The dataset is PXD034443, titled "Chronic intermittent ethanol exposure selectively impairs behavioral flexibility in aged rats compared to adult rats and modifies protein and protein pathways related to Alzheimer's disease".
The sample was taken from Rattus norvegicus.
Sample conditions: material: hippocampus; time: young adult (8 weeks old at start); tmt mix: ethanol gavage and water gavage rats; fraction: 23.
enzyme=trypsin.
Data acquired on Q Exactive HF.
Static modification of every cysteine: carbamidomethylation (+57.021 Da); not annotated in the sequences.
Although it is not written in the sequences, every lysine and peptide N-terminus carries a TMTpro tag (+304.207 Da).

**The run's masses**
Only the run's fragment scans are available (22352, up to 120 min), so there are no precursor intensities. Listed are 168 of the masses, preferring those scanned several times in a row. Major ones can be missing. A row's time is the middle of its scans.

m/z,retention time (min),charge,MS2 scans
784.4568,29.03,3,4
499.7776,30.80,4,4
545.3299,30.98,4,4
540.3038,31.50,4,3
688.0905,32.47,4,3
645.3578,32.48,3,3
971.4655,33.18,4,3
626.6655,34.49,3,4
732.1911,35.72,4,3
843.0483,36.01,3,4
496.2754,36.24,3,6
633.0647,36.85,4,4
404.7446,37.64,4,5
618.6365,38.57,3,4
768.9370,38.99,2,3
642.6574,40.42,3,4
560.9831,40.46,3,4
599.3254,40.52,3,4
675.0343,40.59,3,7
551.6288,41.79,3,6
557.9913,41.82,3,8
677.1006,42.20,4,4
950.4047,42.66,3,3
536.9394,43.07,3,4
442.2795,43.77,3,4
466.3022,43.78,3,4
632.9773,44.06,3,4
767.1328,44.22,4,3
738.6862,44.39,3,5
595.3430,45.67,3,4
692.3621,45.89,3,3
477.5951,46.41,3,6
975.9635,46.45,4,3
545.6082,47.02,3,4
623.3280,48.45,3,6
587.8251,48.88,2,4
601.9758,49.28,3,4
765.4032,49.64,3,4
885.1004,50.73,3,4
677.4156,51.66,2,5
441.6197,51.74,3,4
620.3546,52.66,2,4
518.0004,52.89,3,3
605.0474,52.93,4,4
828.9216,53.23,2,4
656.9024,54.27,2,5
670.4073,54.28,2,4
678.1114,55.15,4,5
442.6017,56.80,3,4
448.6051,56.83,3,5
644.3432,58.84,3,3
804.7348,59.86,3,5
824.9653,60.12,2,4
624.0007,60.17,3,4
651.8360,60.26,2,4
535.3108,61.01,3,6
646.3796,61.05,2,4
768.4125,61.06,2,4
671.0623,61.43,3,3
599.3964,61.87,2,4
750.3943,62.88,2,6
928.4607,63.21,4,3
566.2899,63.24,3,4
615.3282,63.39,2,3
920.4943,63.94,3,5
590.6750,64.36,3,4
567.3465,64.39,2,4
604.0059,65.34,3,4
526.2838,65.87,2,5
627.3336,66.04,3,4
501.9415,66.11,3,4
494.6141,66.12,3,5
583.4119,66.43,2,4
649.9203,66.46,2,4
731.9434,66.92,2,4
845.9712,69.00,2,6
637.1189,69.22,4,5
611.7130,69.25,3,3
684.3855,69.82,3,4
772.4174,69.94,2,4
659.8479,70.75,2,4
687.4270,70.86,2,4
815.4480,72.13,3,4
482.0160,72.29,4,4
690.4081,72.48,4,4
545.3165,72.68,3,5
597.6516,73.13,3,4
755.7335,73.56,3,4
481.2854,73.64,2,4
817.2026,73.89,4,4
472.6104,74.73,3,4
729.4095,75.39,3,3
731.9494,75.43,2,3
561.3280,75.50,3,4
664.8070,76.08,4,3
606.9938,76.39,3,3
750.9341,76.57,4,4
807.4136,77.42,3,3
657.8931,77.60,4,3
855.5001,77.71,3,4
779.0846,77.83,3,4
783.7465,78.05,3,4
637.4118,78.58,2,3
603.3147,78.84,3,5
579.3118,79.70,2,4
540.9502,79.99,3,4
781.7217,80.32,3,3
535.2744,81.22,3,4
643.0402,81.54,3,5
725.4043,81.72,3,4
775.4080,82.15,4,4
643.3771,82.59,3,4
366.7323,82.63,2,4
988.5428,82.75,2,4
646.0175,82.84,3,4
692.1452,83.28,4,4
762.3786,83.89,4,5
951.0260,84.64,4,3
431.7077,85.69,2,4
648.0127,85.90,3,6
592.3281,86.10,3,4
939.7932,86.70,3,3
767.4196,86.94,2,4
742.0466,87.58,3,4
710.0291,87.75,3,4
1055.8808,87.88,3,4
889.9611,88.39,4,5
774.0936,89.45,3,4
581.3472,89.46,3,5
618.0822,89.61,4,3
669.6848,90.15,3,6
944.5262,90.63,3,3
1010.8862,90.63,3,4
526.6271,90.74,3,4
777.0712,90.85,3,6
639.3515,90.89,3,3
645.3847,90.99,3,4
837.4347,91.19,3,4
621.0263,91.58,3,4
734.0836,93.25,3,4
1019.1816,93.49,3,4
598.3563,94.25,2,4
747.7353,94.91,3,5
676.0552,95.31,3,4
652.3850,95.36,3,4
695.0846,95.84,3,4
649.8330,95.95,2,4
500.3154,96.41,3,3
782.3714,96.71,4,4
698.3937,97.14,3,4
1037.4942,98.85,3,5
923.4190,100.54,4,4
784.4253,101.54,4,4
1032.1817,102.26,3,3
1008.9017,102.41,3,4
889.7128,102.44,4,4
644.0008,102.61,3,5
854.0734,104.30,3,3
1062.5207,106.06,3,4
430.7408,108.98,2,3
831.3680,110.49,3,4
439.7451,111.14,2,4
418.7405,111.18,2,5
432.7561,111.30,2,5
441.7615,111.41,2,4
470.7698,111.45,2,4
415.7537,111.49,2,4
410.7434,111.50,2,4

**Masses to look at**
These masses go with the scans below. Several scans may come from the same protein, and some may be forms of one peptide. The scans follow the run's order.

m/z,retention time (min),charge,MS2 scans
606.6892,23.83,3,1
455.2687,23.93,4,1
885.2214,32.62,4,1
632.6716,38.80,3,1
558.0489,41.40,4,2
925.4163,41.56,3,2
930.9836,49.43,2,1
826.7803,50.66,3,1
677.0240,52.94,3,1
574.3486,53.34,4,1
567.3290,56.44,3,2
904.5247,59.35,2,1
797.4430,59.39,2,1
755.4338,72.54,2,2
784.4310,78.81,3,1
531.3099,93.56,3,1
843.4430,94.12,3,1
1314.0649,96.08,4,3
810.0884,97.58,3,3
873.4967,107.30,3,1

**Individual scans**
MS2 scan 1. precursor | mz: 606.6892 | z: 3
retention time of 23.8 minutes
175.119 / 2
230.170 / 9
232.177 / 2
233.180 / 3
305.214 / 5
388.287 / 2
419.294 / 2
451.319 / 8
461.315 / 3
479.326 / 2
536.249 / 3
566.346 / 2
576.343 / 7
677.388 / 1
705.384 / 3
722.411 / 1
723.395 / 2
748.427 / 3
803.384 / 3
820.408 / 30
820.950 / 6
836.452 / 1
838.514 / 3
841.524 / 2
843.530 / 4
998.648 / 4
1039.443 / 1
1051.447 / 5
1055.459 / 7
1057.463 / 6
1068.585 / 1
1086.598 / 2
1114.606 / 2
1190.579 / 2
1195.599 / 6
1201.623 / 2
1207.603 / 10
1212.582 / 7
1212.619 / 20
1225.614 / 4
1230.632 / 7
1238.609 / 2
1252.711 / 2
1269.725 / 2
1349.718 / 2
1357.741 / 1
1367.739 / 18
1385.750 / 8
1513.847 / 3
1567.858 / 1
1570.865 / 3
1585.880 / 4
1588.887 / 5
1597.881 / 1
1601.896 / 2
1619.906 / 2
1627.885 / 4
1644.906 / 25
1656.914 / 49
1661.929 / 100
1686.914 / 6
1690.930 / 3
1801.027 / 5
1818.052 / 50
Candidate: RDEDKDK (99%)
From: Sodium/potassium-transporting ATPase subunit beta-1 (Atp1b1, P07340)
Ions assigned: tag ion at 305.21, y1 at 451.32, b1 at 461.32, y2 at 566.35, b2 at 576.34, a3 at 677.39, b3 at 705.38, b4-NH3 at 803.38, b4 at 820.41, y3 at 998.65, b5 at 1252.71, b6-H2O at 1349.72, y6 at 1357.74, b6 at 1367.74, prec at 1818.05

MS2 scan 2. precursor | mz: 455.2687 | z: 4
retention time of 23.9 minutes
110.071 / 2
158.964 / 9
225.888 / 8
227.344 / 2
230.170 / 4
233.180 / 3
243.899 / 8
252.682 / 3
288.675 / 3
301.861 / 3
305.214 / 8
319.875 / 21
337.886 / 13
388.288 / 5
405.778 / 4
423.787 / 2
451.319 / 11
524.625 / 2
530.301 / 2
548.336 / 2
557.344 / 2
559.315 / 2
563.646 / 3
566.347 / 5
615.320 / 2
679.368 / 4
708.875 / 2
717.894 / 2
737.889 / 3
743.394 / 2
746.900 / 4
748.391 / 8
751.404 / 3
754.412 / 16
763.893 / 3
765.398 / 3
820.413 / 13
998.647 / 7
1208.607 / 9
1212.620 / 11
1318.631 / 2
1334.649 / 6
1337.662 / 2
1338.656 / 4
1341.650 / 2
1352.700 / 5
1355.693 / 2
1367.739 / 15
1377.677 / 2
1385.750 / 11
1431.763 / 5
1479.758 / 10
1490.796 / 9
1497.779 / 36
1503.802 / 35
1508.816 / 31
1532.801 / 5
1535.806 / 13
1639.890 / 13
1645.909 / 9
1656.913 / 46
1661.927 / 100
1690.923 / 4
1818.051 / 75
The same neutral mass as scan 1, in a different charge state and at about the same time. The peaks in common include scan 1's b4, b6, y1, y2 and y3.
Candidate: RDEDKDK (90%)
From: Sodium/potassium-transporting ATPase subunit beta-1 (Atp1b1, P07340)
Ions assigned: b2++ at 288.68, tag ion at 305.21, y1 at 451.32, y2-H2O at 548.34, y4++ at 557.34, b2-NH3 at 559.32, y2 at 566.35, b4 at 820.41, y3 at 998.65, b6 at 1367.74, prec at 1818.05

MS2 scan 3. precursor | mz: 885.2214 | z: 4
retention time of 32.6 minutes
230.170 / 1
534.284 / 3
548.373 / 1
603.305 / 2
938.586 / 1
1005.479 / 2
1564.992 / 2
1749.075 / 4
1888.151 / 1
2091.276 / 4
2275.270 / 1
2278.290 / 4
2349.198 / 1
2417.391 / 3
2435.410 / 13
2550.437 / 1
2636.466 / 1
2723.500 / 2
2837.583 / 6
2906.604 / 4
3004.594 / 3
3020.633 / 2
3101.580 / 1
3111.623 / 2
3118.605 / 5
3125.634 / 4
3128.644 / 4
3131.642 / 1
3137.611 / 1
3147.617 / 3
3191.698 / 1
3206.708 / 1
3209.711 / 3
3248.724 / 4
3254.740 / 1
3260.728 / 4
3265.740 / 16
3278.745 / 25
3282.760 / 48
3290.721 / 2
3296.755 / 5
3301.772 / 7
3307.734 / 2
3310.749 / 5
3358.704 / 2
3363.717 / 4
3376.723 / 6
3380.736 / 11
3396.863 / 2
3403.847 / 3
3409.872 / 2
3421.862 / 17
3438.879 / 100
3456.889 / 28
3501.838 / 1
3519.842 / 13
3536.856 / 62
Candidate: NDS[Phospho]LSSDQSESVRPSPPKPHRPK (75%) or NDSLS[Phospho]SDQSESVRPSPPKPHRPK (10%) or NDSLSS[Phospho]DQSESVRPSPPKPHRPK (5%)
Localization is not certain.
From: Regulating synaptic membrane exocytosis protein 1 (Rims1, Q9JIR4)
Ions assigned (first sequence): b2 at 534.28, y2 at 548.37, b3-H3PO4 at 603.31, y5 at 938.59, b7-H3PO4 at 1005.48, y8 at 1564.99, y10 at 1749.08, y11-NH3 at 1888.15, y13 at 2091.28, y16-H2O at 2417.39, y16 at 2435.41, y17 at 2550.44, y20 at 2837.58, y21-H3PO4 at 2906.60, y21 at 3004.59, y22-H2O at 3101.58

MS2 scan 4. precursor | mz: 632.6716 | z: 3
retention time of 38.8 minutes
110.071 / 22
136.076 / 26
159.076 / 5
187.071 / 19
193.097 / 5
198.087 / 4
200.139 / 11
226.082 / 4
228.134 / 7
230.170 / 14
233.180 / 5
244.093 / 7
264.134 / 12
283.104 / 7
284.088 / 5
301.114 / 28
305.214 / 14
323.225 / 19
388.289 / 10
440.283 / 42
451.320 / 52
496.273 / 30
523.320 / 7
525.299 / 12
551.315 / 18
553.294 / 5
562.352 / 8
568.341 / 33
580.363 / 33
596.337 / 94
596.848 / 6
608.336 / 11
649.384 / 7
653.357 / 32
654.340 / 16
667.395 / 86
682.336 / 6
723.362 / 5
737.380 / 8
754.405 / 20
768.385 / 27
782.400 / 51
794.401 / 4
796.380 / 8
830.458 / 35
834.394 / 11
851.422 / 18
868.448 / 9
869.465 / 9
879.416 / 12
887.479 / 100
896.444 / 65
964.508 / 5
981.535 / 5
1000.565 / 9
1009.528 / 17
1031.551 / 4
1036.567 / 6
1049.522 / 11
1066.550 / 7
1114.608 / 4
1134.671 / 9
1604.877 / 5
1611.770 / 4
Candidate: unassigned

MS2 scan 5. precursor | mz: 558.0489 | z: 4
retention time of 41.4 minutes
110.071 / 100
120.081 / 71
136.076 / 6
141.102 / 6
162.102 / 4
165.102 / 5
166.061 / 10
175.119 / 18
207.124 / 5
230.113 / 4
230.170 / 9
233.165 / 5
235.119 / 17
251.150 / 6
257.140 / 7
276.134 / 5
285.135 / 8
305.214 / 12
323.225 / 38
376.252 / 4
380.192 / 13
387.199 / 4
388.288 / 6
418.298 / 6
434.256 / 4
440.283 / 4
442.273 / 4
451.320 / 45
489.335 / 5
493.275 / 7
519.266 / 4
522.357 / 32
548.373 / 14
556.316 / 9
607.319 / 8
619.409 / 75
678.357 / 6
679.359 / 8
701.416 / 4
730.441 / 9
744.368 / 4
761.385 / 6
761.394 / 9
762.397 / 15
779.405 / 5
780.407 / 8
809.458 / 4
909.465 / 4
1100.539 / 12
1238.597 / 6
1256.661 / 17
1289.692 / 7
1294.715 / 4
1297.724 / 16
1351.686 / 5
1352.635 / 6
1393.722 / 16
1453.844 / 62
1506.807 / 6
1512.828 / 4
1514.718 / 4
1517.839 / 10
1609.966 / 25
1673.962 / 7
Candidate: unassigned

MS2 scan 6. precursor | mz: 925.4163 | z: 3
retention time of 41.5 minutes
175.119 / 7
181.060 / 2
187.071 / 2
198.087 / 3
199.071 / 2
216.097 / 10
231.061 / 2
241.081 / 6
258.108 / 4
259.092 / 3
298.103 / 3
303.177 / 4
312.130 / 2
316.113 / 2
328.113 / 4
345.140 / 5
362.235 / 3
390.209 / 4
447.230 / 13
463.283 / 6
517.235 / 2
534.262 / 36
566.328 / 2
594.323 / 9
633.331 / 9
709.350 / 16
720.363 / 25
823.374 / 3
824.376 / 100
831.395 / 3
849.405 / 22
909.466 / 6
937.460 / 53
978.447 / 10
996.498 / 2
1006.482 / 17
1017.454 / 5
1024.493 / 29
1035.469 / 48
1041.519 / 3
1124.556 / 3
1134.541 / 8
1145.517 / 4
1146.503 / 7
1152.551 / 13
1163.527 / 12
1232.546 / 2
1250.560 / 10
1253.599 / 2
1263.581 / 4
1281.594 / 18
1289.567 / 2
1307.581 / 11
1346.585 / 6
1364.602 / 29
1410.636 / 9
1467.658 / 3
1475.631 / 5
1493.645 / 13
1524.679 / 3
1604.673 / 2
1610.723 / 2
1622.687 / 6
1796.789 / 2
Candidate: GTMDDISQEEGGSQGEESVSGSQR (99%)
From: Structural maintenance of chromosomes protein 1A (Smc1a, Q9Z1M9)
Ions assigned: y1 at 175.12, int. EG at 187.07, int. SQ-H2O at 198.09, int. SQ at 216.10, int. DD at 231.06, int. EE-H2O at 241.08, int. QE at 258.11, int. EE at 259.09, int. EEG-H2O at 298.10, y2 at 303.18, int. EEG at 316.11, int. SQE at 345.14, b1 at 362.24, y3 at 390.21, y4 at 447.23, b2 at 463.28, y5-NH3 at 517.24, y5 at 534.26, a3 at 566.33, b3 at 594.32, y6 at 633.33, b4 at 709.35, y7 at 720.36, b5 at 824.38, y8-H2O at 831.40, y8 at 849.41, a6 at 909.47, b6 at 937.46, y9 at 978.45, a7 at 996.50, b7-H2O at 1006.48, y10-H2O at 1017.45, b7 at 1024.49, y10 at 1035.47, a8 at 1124.56, b8-H2O at 1134.54, y11-H2O at 1145.52, y11-NH3 at 1146.50, b8 at 1152.55, y11 at 1163.53, y12-H2O at 1232.55, y12 at 1250.56, a9 at 1253.60, b9-H2O at 1263.58, b9 at 1281.59, y13-H2O at 1289.57, y13 at 1307.58, y14-H2O at 1346.59, y14 at 1364.60, b10 at 1410.64, b11 at 1467.66, y15-H2O at 1475.63, y15 at 1493.65, b12 at 1524.68, y16-H2O at 1604.67, y16 at 1622.69, b15 at 1796.79

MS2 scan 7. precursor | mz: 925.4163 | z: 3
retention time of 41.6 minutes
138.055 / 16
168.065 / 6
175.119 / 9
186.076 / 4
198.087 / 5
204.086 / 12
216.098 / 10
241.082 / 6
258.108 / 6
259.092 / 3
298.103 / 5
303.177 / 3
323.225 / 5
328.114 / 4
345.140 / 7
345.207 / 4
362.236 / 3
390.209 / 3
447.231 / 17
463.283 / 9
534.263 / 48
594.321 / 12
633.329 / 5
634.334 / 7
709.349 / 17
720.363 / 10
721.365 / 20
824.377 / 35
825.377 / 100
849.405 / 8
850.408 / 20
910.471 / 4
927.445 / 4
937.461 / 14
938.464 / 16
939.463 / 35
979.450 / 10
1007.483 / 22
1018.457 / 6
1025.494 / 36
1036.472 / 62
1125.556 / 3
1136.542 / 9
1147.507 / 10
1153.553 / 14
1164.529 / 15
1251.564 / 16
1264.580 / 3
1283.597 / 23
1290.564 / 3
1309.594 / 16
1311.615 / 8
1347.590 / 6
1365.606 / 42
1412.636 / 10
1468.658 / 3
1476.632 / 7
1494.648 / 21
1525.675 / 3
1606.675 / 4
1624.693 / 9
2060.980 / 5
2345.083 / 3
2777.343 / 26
Same precursor as scan 6 and at about the same time. Recurring here: that scan's y1, y2, y3, y4, y5, y6, y7 and y8.
Candidate: GTMDDISQEEGGSQGEESVSGSQR (99%)
From: Structural maintenance of chromosomes protein 1A (Smc1a, Q9Z1M9)
Ions assigned: y1 at 175.12, y2 at 303.18, int. SQE at 345.14, b1 at 362.24, y3 at 390.21, y4 at 447.23, b2 at 463.28, y5 at 534.26, b3 at 594.32, y6 at 633.33, b4 at 709.35, y7 at 720.36, b5 at 824.38, y8 at 849.41, b6 at 937.46, b6 iso1 at 938.46, y13-NH3 at 1290.56

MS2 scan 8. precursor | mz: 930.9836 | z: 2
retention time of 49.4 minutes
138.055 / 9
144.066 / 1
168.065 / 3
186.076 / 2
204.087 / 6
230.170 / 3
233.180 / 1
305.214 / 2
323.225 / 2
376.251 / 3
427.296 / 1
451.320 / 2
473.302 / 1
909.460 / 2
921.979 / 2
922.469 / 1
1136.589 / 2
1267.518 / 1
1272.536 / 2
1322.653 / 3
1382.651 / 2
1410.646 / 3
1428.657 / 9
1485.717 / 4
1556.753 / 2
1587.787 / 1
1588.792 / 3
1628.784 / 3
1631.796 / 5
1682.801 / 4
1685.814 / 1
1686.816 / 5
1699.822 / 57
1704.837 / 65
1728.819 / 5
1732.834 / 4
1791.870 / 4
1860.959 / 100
Candidate: AYGENIGYSEK with a sodium ion in place of a proton (+21.982 Da); the site is not settled (40%)
From: Sodium/potassium-transporting ATPase subunit beta-1 (Atp1b1, P07340), if the peptide is right
Ions assigned: tag ion at 305.21, b1 at 376.25, y1 at 451.32, y5 at 909.46, prec-H2O++ at 921.98, prec-NH3++ at 922.47, y7 at 1136.59, y9 at 1322.65, a10 at 1382.65, b10 at 1410.65, y10 at 1485.72, prec at 1860.96

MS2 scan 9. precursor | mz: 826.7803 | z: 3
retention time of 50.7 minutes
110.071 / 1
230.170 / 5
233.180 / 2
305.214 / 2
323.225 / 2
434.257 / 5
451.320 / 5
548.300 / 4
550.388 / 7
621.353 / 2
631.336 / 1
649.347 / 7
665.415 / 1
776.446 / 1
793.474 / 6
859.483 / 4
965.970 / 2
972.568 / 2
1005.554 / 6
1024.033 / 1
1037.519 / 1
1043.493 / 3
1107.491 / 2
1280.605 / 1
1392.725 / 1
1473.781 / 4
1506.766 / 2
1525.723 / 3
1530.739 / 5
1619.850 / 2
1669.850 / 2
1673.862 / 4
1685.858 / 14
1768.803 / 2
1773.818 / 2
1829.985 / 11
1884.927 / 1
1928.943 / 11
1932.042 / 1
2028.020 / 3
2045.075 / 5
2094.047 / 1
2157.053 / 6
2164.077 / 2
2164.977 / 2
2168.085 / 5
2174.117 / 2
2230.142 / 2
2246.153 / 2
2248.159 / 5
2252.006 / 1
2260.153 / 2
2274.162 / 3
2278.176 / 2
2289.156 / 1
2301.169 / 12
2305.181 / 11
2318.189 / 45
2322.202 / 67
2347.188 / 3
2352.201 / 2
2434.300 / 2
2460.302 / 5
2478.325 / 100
Candidate: ENTPLLNCARPDQDVK (99%)
From: Ephrin-B2 (Efnb2, A6IWT6)
Ions assigned: tag ion at 305.21, b1 at 434.26, y1 at 451.32, b2 at 548.30, y2 at 550.39, a3 at 621.35, b3-H2O at 631.34, b3 at 649.35, y3 at 665.42, y4-NH3 at 776.45, y4 at 793.47, b5 at 859.48, b6 at 972.57, y6 at 1005.55, y9 at 1392.73, b10 at 1473.78, y10 at 1506.77, y11 at 1619.85, b12 at 1685.86, y13 at 1829.99, b14 at 1928.94, b15 at 2028.02, y15 at 2045.08, prec at 2478.33

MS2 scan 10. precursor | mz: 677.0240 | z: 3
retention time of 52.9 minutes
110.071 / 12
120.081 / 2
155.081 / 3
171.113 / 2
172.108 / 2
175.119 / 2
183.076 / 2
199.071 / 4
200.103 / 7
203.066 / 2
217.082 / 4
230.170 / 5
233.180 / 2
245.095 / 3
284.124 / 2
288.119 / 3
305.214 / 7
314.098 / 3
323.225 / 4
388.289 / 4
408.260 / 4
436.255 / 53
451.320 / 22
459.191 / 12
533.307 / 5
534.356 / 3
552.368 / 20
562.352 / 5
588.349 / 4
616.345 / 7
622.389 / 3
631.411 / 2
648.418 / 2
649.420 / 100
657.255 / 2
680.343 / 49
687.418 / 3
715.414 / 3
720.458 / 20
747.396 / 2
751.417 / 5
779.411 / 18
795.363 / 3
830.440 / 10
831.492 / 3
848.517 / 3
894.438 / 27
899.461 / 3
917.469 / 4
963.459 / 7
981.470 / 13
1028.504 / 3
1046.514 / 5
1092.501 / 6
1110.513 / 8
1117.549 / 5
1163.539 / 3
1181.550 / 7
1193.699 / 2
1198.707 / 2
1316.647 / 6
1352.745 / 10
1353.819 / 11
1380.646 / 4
Candidate: MPM[Oxidation]VDSEAQAPTK (99%)
From: Muscarinic acetylcholine receptor M1 (Chrm1, P08482)
Ions assigned: int. AQ-CO at 172.11, int. SE-H2O at 199.07, int. AQ at 200.10, int. DS at 203.07, int. SE at 217.08, int. PM[Oxidation] at 245.10, int. SEA at 288.12, tag ion at 305.21, a1 at 408.26, b1 at 436.26, y1 at 451.32, int. PM[Oxidation]VD at 459.19, b2 at 533.31, y2-H2O at 534.36, y2 at 552.37, b3-CH4SO at 616.35, y3-H2O at 631.41, y3 at 649.42, b3 at 680.34, b4-CH4SO at 715.41, y4 at 720.46, a4 at 751.42, b4 at 779.41, b5-CH4SO at 830.44, y5-NH3 at 831.49, y5 at 848.52, b5 at 894.44, b6-CH4SO at 917.47, b6-H2O at 963.46, b6 at 981.47, b7-CH4SO at 1046.51, b7-H2O at 1092.50, b7 at 1110.51, b8-CH4SO at 1117.55, b8-H2O at 1163.54, b8 at 1181.55, b10-CH4SO at 1316.65, b10 at 1380.65

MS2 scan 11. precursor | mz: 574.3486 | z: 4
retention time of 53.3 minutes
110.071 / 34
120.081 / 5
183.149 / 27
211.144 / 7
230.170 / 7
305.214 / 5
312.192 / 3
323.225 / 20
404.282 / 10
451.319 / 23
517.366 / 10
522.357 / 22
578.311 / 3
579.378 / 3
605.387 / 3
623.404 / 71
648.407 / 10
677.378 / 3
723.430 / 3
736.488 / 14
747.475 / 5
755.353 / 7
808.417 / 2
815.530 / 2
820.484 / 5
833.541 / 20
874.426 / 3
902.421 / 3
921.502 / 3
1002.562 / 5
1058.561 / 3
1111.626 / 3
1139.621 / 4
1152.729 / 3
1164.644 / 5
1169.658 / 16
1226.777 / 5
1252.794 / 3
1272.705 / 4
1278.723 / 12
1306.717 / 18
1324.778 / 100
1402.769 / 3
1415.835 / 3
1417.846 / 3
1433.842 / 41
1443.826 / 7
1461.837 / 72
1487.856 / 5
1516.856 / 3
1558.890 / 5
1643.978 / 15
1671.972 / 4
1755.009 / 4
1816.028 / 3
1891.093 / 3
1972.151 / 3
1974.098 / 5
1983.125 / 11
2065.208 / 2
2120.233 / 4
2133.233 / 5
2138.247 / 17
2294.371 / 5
Candidate: none found

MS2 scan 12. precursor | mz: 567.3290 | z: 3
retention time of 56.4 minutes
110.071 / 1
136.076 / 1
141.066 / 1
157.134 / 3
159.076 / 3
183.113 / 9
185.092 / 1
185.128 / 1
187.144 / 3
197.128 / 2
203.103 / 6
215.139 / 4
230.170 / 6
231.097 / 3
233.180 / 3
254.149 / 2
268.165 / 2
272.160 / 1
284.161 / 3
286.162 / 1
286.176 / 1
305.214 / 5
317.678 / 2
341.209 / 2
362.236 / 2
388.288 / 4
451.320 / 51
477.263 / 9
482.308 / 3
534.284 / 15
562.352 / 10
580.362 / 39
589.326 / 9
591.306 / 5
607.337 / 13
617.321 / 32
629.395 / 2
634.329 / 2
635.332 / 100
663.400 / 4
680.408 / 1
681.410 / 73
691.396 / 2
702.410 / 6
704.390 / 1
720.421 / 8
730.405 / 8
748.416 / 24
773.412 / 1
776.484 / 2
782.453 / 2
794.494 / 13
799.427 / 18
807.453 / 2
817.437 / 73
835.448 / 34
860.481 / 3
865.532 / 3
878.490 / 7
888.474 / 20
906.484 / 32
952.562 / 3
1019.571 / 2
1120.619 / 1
Candidate: GDGTISAITEK (99%)
From: Sodium- and chloride-dependent GABA transporter 3 (Slc6a11, P31647)
Ions assigned: int. GT-H2O at 141.07, int. AI-CO at 157.13, int. GT at 159.08, int. AI at 185.13, int. TI-CO at 187.14, int. TI-H2O at 197.13, int. TE-CO at 203.10, int. TI at 215.14, int. TE at 231.10, int. GTI-H2O at 254.15, int. AIT-H2O at 268.17, int. GTI at 272.16, int. AIT at 286.18, tag ion at 305.21, y3++ at 341.21, b1 at 362.24, y1 at 451.32, b2 at 477.26, b3 at 534.28, y2-H2O at 562.35, y2 at 580.36, a4 at 607.34, b4-H2O at 617.32, b4 at 635.33, y3-H2O at 663.40, y3 at 681.41, a5 at 720.42, b5-H2O at 730.41, b5 at 748.42, y4-H2O at 776.48, y4 at 794.49, a6 at 807.45, b6-H2O at 817.44, b6 at 835.45, y5 at 865.53, a7 at 878.49, b7-H2O at 888.47, b7 at 906.48, y6 at 952.56, b8 at 1019.57, b9 at 1120.62

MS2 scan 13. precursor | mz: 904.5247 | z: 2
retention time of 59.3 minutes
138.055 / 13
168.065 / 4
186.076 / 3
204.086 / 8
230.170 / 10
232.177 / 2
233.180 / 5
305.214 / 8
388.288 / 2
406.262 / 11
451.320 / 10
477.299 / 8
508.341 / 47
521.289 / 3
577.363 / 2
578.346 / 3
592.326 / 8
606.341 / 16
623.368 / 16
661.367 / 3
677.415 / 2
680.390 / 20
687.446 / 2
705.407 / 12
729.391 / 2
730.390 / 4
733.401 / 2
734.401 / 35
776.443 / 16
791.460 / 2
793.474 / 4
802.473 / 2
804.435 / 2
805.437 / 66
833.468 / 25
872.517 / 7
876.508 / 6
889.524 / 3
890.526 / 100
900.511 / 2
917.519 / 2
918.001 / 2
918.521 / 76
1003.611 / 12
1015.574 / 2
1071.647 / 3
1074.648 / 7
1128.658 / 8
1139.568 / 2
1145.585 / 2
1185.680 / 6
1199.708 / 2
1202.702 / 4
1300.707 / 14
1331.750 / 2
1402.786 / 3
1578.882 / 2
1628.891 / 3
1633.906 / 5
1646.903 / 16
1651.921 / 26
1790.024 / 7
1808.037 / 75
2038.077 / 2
Candidate: TAEQALPLGN[Deamidated]GK (99%)
From: Sodium- and chloride-dependent GABA transporter 3 (Slc6a11, P31647)
Ions assigned: tag ion at 305.21, b1 at 406.26, y1 at 451.32, b2 at 477.30, y2 at 508.34, a3 at 578.35, b3 at 606.34, y3 at 623.37, y4 at 680.39, b4 at 734.40, y5-NH3 at 776.44, y5 at 793.47, b5 at 805.44, y6 at 890.53, b6-H2O at 900.51, b6 at 918.52, y7 at 1003.61, b7 at 1015.57, y8 at 1074.65, b8 at 1128.66, b9 at 1185.68, y9 at 1202.70, b10 at 1300.71, y10 at 1331.75, y11 at 1402.79, prec at 1808.04

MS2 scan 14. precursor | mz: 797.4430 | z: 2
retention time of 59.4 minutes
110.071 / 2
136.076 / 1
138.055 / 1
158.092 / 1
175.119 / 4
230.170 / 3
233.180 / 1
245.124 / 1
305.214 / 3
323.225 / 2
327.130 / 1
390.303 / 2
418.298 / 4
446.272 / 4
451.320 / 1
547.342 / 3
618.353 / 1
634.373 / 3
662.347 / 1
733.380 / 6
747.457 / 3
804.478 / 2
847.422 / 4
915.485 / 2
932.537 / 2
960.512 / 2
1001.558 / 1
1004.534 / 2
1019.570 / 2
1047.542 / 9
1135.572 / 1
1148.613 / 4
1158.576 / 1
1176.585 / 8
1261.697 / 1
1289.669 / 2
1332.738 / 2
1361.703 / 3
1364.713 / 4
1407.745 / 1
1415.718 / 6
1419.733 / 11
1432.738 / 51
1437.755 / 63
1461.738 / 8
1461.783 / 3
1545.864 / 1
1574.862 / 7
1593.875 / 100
Candidate: LESLGQSELASR (99%)
From: Maspardin (Spg21, Q5XIC4)
Ions assigned: y1-NH3 at 158.09, y1 at 175.12, y2-NH3 at 245.12, tag ion at 305.21, a1 at 390.30, b1 at 418.30, y4 at 446.27, b2 at 547.34, b3 at 634.37, y6 at 662.35, b4 at 747.46, b5 at 804.48, y8 at 847.42, b6 at 932.54, y9 at 960.51, b7-H2O at 1001.56, b7 at 1019.57, y10 at 1047.54, b8 at 1148.61, y11-H2O at 1158.58, y11 at 1176.59, b9 at 1261.70, b10 at 1332.74, prec at 1593.88

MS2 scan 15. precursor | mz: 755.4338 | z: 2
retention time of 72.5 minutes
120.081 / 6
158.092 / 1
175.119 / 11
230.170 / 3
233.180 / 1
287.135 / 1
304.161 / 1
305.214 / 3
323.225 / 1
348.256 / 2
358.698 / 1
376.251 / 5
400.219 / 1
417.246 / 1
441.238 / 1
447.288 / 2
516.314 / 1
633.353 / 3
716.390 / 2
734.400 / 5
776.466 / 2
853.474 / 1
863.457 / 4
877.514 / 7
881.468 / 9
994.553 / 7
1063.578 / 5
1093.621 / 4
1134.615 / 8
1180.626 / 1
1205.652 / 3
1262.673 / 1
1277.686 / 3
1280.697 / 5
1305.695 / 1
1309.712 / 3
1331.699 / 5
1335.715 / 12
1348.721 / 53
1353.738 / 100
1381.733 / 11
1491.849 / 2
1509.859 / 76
Candidate: AAGETFLVLER (99%)
From: NCK interacting protein with SH3 domain (Nckipsd, D3ZWX4)
Ions assigned: immonium F at 120.08, y1-NH3 at 158.09, y1 at 175.12, y2-NH3 at 287.14, y2 at 304.16, tag ion at 305.21, a1 at 348.26, b1 at 376.25, y3-NH3 at 400.22, y3 at 417.25, b2 at 447.29, y4 at 516.31, b4 at 633.35, b5-H2O at 716.39, b5 at 734.40, y6 at 776.47, a6 at 853.47, b6-H2O at 863.46, y7 at 877.51, b6 at 881.47, b7 at 994.55, y9 at 1063.58, b8 at 1093.62, y10 at 1134.62, prec at 1509.86

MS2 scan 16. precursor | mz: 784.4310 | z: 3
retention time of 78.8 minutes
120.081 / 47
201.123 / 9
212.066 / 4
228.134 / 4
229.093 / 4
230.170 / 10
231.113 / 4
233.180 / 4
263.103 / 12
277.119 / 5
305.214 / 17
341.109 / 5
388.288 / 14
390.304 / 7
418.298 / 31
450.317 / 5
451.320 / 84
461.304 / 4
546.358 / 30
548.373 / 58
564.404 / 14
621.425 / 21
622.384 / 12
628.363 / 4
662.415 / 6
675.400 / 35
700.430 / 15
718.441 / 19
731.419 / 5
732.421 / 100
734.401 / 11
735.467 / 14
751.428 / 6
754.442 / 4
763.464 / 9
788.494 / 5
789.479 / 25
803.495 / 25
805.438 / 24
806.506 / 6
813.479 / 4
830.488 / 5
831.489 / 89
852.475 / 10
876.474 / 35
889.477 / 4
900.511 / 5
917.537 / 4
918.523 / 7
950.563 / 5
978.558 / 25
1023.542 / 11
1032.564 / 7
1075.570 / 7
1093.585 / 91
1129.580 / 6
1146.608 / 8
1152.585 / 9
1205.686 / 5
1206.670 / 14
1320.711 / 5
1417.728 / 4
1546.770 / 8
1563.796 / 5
Candidate: IQEGVFDINNE[Dehydrated]ANGIK (90%)
From: Ras-related protein Rab-2A (Rab2a, P05712)
Ions assigned: immonium F at 120.08, int. IN at 228.13, int. NN at 229.09, int. FD at 263.10, tag ion at 305.21, a1 at 390.30, b1 at 418.30, y1 at 451.32, b2 at 546.36, y2 at 564.40, y3 at 621.43, b3 at 675.40, y4-NH3 at 718.44, b4 at 732.42, y4 at 735.47, y5-NH3 at 789.48, a5 at 803.50, y5 at 806.51, b5-H2O at 813.48, b5 at 831.49, y6-NH3 at 900.51, y6 at 917.54, a6 at 950.56, b6 at 978.56, b7-H2O at 1075.57, b7 at 1093.59, b8 at 1206.67, b9 at 1320.71, b10-NH3 at 1417.73

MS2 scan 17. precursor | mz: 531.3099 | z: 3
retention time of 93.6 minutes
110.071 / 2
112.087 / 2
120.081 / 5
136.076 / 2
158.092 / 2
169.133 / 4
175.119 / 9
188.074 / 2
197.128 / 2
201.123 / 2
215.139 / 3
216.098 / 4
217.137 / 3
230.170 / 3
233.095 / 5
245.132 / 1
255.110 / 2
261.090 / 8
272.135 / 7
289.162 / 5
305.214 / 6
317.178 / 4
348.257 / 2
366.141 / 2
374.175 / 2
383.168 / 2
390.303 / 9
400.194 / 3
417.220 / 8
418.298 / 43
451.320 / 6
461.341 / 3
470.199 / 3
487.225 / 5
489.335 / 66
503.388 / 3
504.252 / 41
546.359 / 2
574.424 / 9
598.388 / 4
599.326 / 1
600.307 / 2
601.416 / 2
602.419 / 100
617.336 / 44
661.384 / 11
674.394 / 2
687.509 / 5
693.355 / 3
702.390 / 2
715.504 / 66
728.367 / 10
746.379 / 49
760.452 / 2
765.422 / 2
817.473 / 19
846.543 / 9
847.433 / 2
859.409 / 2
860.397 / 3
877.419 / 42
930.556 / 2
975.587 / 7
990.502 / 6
Candidate: LALLMELSQNR (99%)
From: VPS8 subunit of CORVET complex (Vps8, A0A8I5XWN5)
Ions assigned: immonium R-NH3 at 112.09, y1-NH3 at 158.09, y1 at 175.12, int. LS at 201.12, int. SQ at 216.10, int. LM-CO at 217.14, int. ME-CO at 233.10, int. LM at 245.13, int. ME at 261.09, y2-NH3 at 272.14, y2 at 289.16, tag ion at 305.21, int. LME at 374.18, a1 at 390.30, y3-NH3 at 400.19, y3 at 417.22, b1 at 418.30, a2 at 461.34, y4-NH3 at 487.23, b2 at 489.34, y4 at 504.25, a3 at 574.42, y5-H2O at 599.33, y5-NH3 at 600.31, b3 at 602.42, y5 at 617.34, a4 at 687.51, b4 at 715.50, y6-H2O at 728.37, y6 at 746.38, b5 at 846.54, y7-H2O at 859.41, y7-NH3 at 860.40, y7 at 877.42, b6 at 975.59, y8 at 990.50

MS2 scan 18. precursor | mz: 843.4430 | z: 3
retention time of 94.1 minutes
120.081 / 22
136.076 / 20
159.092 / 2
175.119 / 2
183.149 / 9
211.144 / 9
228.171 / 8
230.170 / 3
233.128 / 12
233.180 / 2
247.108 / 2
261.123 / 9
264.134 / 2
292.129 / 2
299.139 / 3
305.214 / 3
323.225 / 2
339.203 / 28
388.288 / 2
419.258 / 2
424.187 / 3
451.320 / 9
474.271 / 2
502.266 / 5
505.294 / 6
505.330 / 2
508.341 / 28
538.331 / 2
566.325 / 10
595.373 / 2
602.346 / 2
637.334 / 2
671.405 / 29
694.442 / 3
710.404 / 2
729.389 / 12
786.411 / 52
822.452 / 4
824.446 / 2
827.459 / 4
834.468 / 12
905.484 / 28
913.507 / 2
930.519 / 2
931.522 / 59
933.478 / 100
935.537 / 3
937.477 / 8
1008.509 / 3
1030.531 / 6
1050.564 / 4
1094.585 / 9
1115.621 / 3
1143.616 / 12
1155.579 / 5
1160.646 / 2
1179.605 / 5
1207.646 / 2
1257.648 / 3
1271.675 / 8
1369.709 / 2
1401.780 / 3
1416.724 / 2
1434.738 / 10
Candidate: GGFYGFPLQYYPYYGK (99%)
From: Sodium/potassium-transporting ATPase subunit beta-1 (Atp1b1, P07340)
Ions assigned: immonium F at 120.08, immonium Y at 136.08, int. PL-CO at 183.15, int. PL at 211.14, int. YP-CO at 233.13, int. YP at 261.12, int. QY-CO at 264.13, int. QY at 292.13, tag ion at 305.21, int. PLQ at 339.20, b2 at 419.26, int. YYP at 424.19, y1 at 451.32, int. PLQY at 502.27, y2 at 508.34, a3 at 538.33, b3 at 566.33, y3 at 671.41, b4 at 729.39, b5 at 786.41, y4 at 834.47, a6 at 905.48, y5 at 931.52, b6 at 933.48, b7 at 1030.53, y6 at 1094.59, a8 at 1115.62, b8 at 1143.62, y7 at 1257.65, b9 at 1271.68, b10-H2O at 1416.72, b10 at 1434.74

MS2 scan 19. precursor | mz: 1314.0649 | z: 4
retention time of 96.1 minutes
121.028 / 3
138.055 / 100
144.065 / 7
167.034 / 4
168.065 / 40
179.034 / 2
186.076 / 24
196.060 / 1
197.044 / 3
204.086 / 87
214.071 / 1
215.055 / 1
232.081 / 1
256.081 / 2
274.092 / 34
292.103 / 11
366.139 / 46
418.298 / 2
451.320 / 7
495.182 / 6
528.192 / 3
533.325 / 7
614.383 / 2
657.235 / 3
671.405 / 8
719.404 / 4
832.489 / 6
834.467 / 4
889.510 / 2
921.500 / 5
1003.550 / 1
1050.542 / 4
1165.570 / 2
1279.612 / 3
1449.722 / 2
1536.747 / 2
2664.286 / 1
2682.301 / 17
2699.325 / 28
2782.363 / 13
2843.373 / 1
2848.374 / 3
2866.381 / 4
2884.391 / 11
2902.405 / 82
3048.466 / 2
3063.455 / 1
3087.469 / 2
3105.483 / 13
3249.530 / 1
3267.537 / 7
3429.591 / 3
Candidate: LDWLGN[Glycan:HexNAc5Hex5Fuc1NeuAc2]CSGLNDESYGYK (90%)
From: Sodium/potassium-transporting ATPase subunit beta-1 (Atp1b1, P07340)
Ions assigned: HexNAc fragment at 138.06, HexNAc fragment at 144.07, HexNAc-2H2O at 168.07, HexNAc-H2O at 186.08, HexNAc at 204.09, NeuAc-H2O at 274.09, NeuAc at 292.10, HexHexNAc at 366.14, b1 at 418.30, y1 at 451.32, Hex2HexNAc at 528.19, b2 at 533.33, y2 at 614.38, HexHexNAcNeuAc at 657.24, y3 at 671.41, b3 at 719.40, b4 at 832.49, y4 at 834.47, b5 at 889.51, y5 at 921.50, b6 at 1003.55, y6 at 1050.54, y7 at 1165.57, y8 at 1279.61, y10 at 1449.72, y11 at 1536.75, Y0 at 2699.33, Y1 at 2902.41, Y1+Fuc at 3048.47, Y2 at 3105.48, Y3 at 3267.54, Y4 at 3429.59

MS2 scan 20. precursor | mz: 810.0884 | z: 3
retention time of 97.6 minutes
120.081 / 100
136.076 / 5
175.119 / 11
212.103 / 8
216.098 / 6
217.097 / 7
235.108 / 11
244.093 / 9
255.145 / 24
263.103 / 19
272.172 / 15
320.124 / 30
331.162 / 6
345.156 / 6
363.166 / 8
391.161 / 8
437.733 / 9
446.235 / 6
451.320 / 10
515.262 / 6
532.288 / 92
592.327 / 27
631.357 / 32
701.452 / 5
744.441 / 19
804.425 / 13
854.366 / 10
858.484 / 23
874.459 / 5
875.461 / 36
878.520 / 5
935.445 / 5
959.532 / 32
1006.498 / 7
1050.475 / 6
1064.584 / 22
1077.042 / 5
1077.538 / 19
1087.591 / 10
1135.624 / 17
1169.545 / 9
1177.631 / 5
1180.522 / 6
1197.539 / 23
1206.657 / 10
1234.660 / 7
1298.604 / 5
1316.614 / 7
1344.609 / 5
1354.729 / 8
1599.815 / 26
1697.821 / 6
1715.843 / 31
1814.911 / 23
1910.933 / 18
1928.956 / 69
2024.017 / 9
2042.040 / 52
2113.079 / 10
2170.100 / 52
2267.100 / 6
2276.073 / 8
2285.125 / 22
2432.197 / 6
Candidate: SAEPNAMAFAAGETFLVLER (60%)
From: NCK interacting protein with SH3 domain (Nckipsd, D3ZWX4), if the peptide is right
Ions assigned: immonium F at 120.08, y1 at 175.12, y9++ at 532.29, b3 at 592.33, prec-NH3+++ at 804.43, b6 at 874.46

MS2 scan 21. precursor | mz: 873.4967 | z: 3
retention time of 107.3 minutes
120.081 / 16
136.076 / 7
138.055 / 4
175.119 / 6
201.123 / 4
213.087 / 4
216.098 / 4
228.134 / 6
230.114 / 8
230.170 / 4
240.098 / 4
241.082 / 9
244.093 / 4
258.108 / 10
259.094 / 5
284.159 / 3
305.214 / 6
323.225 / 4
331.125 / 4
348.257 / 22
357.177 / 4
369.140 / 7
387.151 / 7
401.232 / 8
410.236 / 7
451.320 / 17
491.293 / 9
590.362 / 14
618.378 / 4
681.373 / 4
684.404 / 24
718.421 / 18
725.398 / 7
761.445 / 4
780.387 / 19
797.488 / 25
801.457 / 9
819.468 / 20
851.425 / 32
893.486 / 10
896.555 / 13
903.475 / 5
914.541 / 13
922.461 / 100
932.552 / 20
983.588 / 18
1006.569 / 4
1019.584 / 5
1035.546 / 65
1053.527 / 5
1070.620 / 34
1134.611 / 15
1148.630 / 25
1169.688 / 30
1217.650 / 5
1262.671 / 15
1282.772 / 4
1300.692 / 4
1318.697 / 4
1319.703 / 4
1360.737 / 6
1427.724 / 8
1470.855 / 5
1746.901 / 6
Candidate: CSLDAAIISTLVSSVLPVELAR (99%)
From: NCK interacting protein with SH3 domain (Nckipsd, D3ZWX4)
Ions assigned: y1 at 175.12, int. SL at 201.12, int. DAA at 258.11, tag ion at 305.21, y6 at 684.40, b4 at 780.39, y7 at 797.49, b5 at 851.43, y8 at 896.56, b6 at 922.46, y9 at 983.59, b7 at 1035.55, y10 at 1070.62, b8 at 1148.63, y11 at 1169.69, b9-H2O at 1217.65, y12 at 1282.77, b10-H2O at 1318.70, b10-H2O iso1 at 1319.70, y14 at 1470.86

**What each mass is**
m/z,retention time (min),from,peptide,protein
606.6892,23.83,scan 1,RDEDKDK,Atp1b1
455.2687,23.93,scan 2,RDEDKDK,Atp1b1
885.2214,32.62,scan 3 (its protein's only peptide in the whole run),NDS[Phospho]LSSDQSESVRPSPPKPHRPK (site uncertain),Rims1 (rests on one peptide)
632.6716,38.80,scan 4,unassigned,-
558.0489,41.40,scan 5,unassigned,-
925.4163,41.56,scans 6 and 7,GTMDDISQEEGGSQGEESVSGSQR,Smc1a
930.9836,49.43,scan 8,AYGENIGYSEK with a sodium ion in place of a proton (+21.982 Da) (unlocalised) (only a guess),"Atp1b1, if the peptide is right"
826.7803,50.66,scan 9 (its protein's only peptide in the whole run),ENTPLLNCARPDQDVK,Efnb2 (rests on one peptide)
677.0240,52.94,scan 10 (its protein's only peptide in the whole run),MPM[Oxidation]VDSEAQAPTK,Chrm1 (rests on one peptide)
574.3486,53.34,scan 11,unassigned,-
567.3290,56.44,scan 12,GDGTISAITEK,Slc6a11
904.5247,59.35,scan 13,TAEQALPLGN[Deamidated]GK,Slc6a11
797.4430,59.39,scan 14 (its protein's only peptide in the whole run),LESLGQSELASR,Spg21 (rests on one peptide)
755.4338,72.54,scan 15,AAGETFLVLER,Nckipsd
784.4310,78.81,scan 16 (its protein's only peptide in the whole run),IQEGVFDINNE[Dehydrated]ANGIK,Rab2a (rests on one peptide)
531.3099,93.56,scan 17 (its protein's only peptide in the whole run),LALLMELSQNR,Vps8 (rests on one peptide)
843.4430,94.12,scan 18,GGFYGFPLQYYPYYGK,Atp1b1
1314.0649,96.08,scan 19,LDWLGN[Glycan:HexNAc5Hex5Fuc1NeuAc2]CSGLNDESYGYK,Atp1b1
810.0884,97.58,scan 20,SAEPNAMAFAAGETFLVLER (uncertain),"Nckipsd, if the peptide is right"
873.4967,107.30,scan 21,CSLDAAIISTLVSSVLPVELAR,Nckipsd

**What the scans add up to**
- Scans 1, 2, 18 and 19: 3 peptides of Sodium/potassium-transporting ATPase subunit beta-1 (Atp1b1, P07340). These scans cover residues 153-170, 218-224 and 234-249 of its 304 residues. Scan 8 may belong here too.
- Scans 12 and 13: 2 peptides of Sodium- and chloride-dependent GABA transporter 3 (Slc6a11, P31647). These scans cover residues 2-13 and 613-623 of its 627 residues.
- Scans 15 and 21: 2 peptides of NCK interacting protein with SH3 domain (Nckipsd, D3ZWX4). These scans cover residues 76-86 and 517-538 of its 771 residues. Scan 20 may belong here too.